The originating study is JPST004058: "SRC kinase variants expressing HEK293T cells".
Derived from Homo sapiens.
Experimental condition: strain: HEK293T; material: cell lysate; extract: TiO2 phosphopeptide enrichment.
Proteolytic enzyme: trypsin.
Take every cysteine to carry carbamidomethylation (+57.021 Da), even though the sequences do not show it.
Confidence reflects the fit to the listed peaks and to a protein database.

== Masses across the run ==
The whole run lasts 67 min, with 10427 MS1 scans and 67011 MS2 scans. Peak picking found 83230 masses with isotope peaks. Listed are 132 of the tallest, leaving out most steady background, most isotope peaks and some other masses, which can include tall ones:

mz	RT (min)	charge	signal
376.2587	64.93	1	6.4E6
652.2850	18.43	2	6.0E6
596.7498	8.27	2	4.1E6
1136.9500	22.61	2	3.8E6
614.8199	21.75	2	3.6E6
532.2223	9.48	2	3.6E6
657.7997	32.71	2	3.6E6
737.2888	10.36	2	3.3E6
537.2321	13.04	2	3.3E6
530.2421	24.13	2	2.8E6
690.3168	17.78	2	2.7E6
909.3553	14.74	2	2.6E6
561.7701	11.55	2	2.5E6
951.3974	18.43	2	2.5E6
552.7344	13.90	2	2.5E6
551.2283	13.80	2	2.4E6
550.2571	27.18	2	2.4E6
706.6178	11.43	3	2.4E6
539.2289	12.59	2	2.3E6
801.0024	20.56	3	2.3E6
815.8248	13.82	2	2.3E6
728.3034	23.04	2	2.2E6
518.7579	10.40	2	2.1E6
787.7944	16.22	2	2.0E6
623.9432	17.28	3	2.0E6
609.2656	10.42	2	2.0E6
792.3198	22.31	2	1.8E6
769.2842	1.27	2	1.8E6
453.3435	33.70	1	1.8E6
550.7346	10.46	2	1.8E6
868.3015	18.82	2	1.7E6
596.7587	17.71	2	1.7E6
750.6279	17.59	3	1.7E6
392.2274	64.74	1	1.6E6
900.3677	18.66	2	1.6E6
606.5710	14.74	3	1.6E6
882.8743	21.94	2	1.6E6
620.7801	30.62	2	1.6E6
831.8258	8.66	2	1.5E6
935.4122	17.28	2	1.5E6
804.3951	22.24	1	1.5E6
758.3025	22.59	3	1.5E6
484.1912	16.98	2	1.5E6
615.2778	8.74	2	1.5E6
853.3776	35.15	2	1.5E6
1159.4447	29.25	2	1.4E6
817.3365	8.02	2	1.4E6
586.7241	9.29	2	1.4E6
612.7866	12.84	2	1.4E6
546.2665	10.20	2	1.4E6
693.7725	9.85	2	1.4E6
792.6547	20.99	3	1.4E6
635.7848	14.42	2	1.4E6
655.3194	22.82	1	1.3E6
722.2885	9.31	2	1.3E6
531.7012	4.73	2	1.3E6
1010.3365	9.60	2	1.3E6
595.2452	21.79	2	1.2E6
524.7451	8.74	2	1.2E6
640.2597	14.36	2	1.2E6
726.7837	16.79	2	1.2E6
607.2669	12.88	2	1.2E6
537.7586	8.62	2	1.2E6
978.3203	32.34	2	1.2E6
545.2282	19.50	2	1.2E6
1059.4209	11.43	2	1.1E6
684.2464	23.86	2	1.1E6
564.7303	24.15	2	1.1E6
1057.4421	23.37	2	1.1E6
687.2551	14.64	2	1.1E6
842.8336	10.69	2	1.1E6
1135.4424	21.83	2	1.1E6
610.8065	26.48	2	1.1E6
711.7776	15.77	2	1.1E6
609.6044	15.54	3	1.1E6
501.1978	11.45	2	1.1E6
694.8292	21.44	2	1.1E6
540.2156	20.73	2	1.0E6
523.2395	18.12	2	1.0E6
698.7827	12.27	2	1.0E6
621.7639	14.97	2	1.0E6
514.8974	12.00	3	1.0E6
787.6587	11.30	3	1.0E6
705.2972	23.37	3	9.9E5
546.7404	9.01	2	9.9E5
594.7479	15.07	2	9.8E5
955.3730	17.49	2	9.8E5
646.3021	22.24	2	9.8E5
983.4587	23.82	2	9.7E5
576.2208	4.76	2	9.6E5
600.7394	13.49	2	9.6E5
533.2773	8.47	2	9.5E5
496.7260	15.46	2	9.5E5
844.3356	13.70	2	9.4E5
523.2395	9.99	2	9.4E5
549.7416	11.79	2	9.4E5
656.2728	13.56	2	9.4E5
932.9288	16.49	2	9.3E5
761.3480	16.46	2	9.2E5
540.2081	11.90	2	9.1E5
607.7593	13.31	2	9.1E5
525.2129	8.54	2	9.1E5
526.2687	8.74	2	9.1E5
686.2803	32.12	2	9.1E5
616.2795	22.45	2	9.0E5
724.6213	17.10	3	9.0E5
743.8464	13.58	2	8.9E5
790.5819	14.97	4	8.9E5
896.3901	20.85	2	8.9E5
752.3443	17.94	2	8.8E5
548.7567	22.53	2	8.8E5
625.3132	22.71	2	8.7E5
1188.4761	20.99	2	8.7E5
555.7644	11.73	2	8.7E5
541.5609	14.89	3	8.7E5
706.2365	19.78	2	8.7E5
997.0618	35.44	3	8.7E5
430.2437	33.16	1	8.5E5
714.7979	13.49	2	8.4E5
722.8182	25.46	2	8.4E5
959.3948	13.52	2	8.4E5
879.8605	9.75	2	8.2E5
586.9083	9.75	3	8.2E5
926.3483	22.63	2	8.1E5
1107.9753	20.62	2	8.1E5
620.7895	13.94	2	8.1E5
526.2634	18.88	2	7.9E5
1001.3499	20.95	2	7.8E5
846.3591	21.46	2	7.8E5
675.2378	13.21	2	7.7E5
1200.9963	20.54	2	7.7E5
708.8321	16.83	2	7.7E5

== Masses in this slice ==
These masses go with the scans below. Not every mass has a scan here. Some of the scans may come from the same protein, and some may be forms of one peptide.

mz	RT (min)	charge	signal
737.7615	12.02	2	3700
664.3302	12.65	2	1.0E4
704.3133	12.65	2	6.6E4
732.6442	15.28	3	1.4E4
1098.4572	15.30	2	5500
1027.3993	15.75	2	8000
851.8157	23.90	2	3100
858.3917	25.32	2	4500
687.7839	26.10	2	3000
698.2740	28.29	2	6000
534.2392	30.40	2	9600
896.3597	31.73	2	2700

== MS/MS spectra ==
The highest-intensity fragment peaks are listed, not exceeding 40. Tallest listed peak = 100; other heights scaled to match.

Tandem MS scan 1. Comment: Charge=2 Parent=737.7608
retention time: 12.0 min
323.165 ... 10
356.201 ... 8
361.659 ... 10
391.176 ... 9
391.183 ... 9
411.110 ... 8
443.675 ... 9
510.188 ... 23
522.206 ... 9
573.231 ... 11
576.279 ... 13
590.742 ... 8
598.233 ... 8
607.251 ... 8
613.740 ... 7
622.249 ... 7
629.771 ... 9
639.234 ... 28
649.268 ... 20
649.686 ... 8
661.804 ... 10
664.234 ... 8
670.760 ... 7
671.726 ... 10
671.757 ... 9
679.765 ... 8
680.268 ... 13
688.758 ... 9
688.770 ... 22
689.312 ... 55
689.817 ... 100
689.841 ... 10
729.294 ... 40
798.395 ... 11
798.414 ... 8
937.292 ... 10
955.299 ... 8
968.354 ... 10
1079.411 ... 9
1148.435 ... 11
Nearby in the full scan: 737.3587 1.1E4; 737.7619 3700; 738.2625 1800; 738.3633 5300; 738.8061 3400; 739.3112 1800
Top candidate: EVS(+79.97)DDEAEEKED (prob. 99%)
Peak labels: y3 391.183 | b11-H3PO4++ 622.249 | y5 649.268 | y11-H2O++ 664.234 | parent-H3PO4++ 688.770 | b8-H2O 937.292 | b8 955.299 | y9 1079.411 | y10-H3PO4 1148.435

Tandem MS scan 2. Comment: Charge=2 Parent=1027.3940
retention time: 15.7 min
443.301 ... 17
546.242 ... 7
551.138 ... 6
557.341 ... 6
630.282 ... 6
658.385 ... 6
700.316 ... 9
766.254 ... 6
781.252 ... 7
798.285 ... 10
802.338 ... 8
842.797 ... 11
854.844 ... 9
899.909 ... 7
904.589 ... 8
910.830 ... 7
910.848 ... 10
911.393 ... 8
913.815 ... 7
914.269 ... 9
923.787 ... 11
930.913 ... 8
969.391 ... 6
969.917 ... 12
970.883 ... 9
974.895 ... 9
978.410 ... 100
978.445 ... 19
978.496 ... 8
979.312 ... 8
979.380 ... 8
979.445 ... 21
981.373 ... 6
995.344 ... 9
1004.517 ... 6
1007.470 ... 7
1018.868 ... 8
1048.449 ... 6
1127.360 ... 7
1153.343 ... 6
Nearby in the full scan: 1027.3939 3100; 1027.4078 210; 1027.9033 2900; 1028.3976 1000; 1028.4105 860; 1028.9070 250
Top candidate: SEEISES(+79.97)ES(+79.97)EETNAPKK (prob. 60%); else SEEIS(+79.97)ESES(+79.97)EETNAPKK (prob. 10%)
Too few site-determining ions to place the modification firmly.
Peak labels, assuming the first: y4 443.301 | b5 546.242 | y5 557.341 | y6 658.385 | y13++ 798.285 | y14++ 854.844 | y15-NH3++ 910.848 | y16-H2O++ 974.895 | parent-H3PO4++ 978.410 | parent-NH3++ 1018.868

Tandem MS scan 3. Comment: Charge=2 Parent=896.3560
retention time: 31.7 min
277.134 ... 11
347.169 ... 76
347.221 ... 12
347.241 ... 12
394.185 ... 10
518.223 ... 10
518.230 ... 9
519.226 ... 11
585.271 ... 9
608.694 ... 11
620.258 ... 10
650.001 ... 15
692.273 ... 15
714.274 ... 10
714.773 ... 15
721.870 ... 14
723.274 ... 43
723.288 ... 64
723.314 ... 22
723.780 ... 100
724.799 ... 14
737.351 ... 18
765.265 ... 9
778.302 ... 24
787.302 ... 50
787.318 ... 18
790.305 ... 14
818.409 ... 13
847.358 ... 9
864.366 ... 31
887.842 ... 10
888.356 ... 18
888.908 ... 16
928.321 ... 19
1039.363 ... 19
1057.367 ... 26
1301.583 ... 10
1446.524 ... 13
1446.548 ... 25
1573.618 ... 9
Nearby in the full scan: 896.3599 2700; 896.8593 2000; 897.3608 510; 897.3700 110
Top candidate: FAQPGSFEYEY(+79.97)AM(+15.99)R (prob. 85%); else FAQPGSFEY(+79.97)EYAM(+15.99)R (prob. 5%)
Too few site-determining ions to place the modification firmly.
Peak labels, assuming the first: b3 347.169 | PGSFE internal 518.223 | y11-H2O++ 714.274 | y11-H2O++ iso1 714.773 | y11++ 723.274 | y5 765.265 | y12-H2O++ 778.302 | y12++ 787.302 | parent-H3PO4++ 847.358 | parent-NH3++ 887.842 | y6 928.321 | y7-H2O 1039.363 | y7 1057.367 | y12 1573.618

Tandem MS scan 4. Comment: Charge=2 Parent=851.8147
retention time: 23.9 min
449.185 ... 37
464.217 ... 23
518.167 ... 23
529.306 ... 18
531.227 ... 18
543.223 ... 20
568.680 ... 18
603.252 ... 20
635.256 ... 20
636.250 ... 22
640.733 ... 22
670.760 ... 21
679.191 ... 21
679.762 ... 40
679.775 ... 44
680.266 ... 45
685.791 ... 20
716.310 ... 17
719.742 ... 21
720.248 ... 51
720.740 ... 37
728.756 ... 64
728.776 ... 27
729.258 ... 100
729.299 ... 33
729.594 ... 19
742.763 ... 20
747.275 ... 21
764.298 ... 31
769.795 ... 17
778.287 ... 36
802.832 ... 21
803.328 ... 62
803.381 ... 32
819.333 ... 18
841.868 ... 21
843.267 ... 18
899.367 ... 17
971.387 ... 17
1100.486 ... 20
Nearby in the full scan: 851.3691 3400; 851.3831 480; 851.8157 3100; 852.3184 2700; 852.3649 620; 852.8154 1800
Top candidate: GSNYHLS(+79.97)DNDASDVE (prob. 75%); else GS(+79.97)NYHLSDNDASDVE (prob. 10%)
Too few site-determining ions to place the modification firmly.
Peak labels, assuming the first: y4 449.185 | b10-H3PO4++ 543.223 | y6 635.256 | b13-H3PO4++ 679.762 | b13-H3PO4++ iso1 680.266 | b13-H2O++ 719.742 | b13-NH3++ 720.248 | b13++ 728.756 | b13++ iso1 729.258 | b14-H3PO4++ 729.299 | b14++ 778.287 | parent-H3PO4++ 802.832

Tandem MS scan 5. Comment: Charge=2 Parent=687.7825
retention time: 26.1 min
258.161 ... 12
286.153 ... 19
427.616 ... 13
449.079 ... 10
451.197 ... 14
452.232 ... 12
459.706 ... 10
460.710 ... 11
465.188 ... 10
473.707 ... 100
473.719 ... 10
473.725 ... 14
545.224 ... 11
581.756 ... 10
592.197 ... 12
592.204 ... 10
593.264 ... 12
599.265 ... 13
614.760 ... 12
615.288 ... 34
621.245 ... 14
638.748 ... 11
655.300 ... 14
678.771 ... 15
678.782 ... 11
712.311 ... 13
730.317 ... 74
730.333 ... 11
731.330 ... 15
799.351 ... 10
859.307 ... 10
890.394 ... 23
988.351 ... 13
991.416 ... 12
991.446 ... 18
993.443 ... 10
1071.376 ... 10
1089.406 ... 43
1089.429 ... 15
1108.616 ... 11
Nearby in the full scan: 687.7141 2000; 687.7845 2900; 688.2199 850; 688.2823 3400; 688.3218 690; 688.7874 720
Top candidate: VWTESS(+79.97)SDDLR (prob. 35%); else VWTESSS(+79.97)DDLR (prob. 30%); else VWTES(+79.97)SSDDLR (prob. 25%)
Too few site-determining ions to place the modification firmly.
Peak labels, assuming the first: a2 258.161 | b2 286.153 | parent-H2O++ 678.782 | y7 859.307 | y8-H3PO4 890.394 | y8 988.351 | y9-H3PO4 991.446 | y9 1089.406

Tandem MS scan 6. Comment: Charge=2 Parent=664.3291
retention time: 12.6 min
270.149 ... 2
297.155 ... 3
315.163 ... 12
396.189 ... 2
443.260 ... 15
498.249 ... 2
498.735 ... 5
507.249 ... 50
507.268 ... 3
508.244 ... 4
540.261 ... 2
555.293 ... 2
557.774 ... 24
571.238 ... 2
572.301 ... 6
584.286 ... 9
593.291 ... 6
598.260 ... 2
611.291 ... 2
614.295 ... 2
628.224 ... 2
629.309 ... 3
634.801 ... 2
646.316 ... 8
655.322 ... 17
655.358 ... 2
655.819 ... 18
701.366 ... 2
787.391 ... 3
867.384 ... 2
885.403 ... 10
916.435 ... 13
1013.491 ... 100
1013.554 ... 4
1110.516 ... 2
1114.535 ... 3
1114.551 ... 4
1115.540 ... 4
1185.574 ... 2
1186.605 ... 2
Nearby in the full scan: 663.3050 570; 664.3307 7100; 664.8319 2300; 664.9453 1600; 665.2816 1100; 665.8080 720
Top candidate: AAATPESQEPQAK (prob. 99%)
Peak labels: b4-H2O 297.155 | b4 315.163 | y4 443.260 | y9-H2O++ 498.249 | y9-NH3++ 498.735 | y9++ 507.249 | y10++ 557.774 | PESQE internal 571.238 | y5 572.301 | y11-H2O++ 584.286 | y11++ 593.291 | parent-H2O++ 655.322 | parent-NH3++ 655.819 | y7 787.391 | b9-H2O 867.384 | b9 885.403 | y8 916.435 | y9 1013.491 | b11 1110.516 | y10 1114.535 | y10 iso1 1115.540 | y11 1185.574

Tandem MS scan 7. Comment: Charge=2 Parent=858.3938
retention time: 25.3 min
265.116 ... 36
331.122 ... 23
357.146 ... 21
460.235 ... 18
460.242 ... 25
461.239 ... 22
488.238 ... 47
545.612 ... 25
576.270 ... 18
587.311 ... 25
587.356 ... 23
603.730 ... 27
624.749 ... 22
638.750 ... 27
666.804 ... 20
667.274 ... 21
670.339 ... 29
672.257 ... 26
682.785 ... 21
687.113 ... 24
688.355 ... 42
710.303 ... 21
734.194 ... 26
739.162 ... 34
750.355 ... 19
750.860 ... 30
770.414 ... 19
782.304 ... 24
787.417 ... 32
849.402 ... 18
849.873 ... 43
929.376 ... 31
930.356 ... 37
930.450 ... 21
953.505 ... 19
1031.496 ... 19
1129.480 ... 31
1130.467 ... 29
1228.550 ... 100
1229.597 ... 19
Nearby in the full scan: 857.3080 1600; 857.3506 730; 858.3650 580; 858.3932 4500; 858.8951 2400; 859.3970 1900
Top candidate: TDTGIVTVEQS(+79.97)PSSSK (prob. 30%); else TDTGIVTVEQSPS(+79.97)SSK (prob. 25%); else TDTGIVTVEQSPSSS(+79.97)K (prob. 15%); else TDTGIVTVEQSPSS(+79.97)SK (prob. 15%)
Too few site-determining ions to place the modification firmly.
Peak labels, assuming the first: b4-H2O 357.146 | a5 460.242 | b5 488.238 | b6 587.311 | b7-H2O 670.339 | y6 672.257 | b7 688.355 | y14++ 750.355 | y14++ iso1 750.860 | y7-H2O 782.304 | b8 787.417 | parent-NH3++ 849.873 | y8 929.376 | y9-H3PO4 930.450 | y10-H3PO4 1031.496 | y10 1129.480 | y11 1228.550

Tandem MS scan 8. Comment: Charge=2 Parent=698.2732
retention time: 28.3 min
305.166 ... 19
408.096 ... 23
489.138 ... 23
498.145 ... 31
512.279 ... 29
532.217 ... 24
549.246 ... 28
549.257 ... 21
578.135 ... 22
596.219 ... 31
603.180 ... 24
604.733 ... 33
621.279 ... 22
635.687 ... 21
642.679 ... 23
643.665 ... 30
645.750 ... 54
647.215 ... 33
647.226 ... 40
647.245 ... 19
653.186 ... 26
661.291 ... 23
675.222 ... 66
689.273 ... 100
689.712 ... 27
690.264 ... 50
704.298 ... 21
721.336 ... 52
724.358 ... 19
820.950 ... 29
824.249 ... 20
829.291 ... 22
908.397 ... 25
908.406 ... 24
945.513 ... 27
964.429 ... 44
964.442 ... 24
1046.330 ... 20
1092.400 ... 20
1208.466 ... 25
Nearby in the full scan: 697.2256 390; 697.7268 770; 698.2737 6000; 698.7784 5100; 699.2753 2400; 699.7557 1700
Top candidate: STY(+79.97)GWTANMER (prob. 70%); else S(+79.97)TYGWTANMER (prob. 20%); else ST(+79.97)YGWTANMER (prob. 10%)
Too few site-determining ions to place the modification firmly.
Peak labels, assuming the first: b4 489.138 | y4-NH3 532.217 | y4 549.246 | y10-H2O++ 645.750 | a5 647.226 | b5 675.222 | parent-H2O++ 689.273 | y6-NH3 704.298 | y6 721.336 | b7-H2O 829.291 | y8 964.429 | b9 1092.400

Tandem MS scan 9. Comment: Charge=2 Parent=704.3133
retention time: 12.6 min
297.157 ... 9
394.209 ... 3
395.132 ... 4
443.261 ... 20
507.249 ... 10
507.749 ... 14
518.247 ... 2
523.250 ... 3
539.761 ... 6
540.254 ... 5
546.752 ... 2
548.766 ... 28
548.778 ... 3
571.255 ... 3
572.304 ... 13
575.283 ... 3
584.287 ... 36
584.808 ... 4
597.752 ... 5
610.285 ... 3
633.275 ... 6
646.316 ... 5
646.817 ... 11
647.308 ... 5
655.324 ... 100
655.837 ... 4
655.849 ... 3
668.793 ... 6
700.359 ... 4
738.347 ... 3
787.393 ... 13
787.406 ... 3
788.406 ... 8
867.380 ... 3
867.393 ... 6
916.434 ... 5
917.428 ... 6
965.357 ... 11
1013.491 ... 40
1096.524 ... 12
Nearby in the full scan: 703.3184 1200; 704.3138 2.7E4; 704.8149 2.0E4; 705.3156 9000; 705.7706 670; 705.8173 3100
Compared with scan 6, this peptide measures about 79.97 Da heavier. The peaks in common include that scan's y4, y5, y7, y8, y9 and y9++. Moved by the same mass, divided by the ion's charge: scan 6's b4 to 395.132, b9 to 965.357, y10++ to 597.752, y11++ to 633.275.
Top candidate: AAAT(+79.97)PESQEPQAK (prob. 99%)
Peak labels: b4-H3PO4 297.157 | b4 395.132 | y4 443.261 | y9++ 507.249 | b6-H3PO4 523.250 | y10-H3PO4++ 548.766 | y5 572.304 | y11-H3PO4++ 584.287 | y10++ 597.752 | b7-H3PO4 610.285 | y11++ 633.275 | parent-H3PO4++ 655.324 | y12++ 668.793 | y6 700.359 | b8-H3PO4 738.347 | y7 787.393 | b9-H3PO4 867.380 | y8 916.434 | b9 965.357 | y9 1013.491 | y10-H3PO4 1096.524

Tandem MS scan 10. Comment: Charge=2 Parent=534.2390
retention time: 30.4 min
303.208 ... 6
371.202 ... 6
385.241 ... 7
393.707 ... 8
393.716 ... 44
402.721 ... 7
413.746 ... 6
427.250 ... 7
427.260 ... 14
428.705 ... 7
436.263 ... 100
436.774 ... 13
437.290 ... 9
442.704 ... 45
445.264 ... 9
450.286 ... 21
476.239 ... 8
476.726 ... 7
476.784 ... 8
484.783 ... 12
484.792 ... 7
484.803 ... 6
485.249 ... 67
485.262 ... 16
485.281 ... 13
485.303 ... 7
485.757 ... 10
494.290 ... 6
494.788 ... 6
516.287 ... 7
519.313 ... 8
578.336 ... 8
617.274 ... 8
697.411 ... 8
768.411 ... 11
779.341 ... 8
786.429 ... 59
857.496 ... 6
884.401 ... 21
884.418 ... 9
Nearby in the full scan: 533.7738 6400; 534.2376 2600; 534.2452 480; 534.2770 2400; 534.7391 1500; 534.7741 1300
Top candidate: LS(+79.97)GLS(+79.97)FKR (prob. 99%)
Peak labels: y2 303.208 | y7-H3PO4++ 428.705 | y3 450.286 | parent-H3PO4++ 485.249 | y4-H3PO4 519.313 | y4 617.274

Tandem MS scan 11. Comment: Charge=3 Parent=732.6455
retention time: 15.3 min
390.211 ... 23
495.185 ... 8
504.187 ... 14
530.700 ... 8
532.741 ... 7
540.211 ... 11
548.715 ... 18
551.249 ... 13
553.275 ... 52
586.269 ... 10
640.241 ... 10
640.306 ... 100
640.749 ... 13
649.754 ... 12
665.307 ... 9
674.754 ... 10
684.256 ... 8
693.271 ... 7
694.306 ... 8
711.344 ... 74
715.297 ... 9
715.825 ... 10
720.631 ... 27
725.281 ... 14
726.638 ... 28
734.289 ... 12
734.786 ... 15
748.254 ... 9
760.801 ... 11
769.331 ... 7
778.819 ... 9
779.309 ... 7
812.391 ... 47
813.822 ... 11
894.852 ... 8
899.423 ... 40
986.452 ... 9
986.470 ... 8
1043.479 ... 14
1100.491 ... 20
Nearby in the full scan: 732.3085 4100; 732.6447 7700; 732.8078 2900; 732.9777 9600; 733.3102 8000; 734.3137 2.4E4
Top candidate: EDKS(+79.97)PETGTAGGSSTASYSAGR (prob. 98%)
Peak labels: y4 390.211 | b9-H2O++ 504.187 | b10++ 548.715 | y5 553.275 | y13++ 586.269 | b13-H2O++ 640.241 | y6 640.306 | y15++ 665.307 | b14-NH3++ 684.256 | y7 711.344 | y16++ 715.825 | parent-H2O+++ 726.638 | b15-H2O++ 734.289 | b15-NH3++ 734.786 | b6-H2O 748.254 | b7-H3PO4 769.331 | y8 812.391 | b18-H2O++ 894.852 | y9 899.423 | y10 986.452 | y11 1043.479 | y12 1100.491

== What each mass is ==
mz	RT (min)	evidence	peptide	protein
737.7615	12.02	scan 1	EVS(+79.97)DDEAEEKED	HSP90AA1
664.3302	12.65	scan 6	AAATPESQEPQAK	MARCKSL1
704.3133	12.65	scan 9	AAAT(+79.97)PESQEPQAK	MARCKSL1
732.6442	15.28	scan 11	EDKS(+79.97)PETGTAGGSSTASYSAGR	BOD1L1
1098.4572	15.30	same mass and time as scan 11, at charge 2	EDKS(+79.97)PETGTAGGSSTASYSAGR	BOD1L1
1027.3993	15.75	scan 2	SEEISES(+79.97)ES(+79.97)EETNAPKK (uncertain)	ATN1, if the peptide is right
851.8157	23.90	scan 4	GSNYHLS(+79.97)DNDASDVE (site uncertain)	SLC2A13
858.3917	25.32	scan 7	TDTGIVTVEQS(+79.97)PSSSK (site uncertain)	BOD1L1
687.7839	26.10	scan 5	VWTESS(+79.97)SDDLR (site uncertain)	TRPS1
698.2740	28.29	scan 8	STY(+79.97)GWTANMER (site uncertain)	HSP90AA1 (or a close relative)
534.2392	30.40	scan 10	LS(+79.97)GLS(+79.97)FKR	MARCKSL1
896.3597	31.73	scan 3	FAQPGSFEYEY(+79.97)AM(+15.99)R (site uncertain)	NONO

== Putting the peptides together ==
- Scans 1 and 8: 2 peptides of Heat shock protein HSP 90-alpha (HSP90AA1, P07900). These scans cover residues 229-240 and 602-612 of its 732 residues. 1 of the peptides could also come from a close relative.
- Scans 6, 9 and 10: 2 peptides of MARCKS-related protein (MARCKSL1, P49006). These scans cover residues 100-107 and 145-157 of its 195 residues.
- Scans 7 and 11: 2 peptides of Biorientation of chromosomes in cell division protein 1-like 1 (BOD1L1, Q8NFC6). These scans cover residues 2472-2493 and 2895-2910 of its 3051 residues.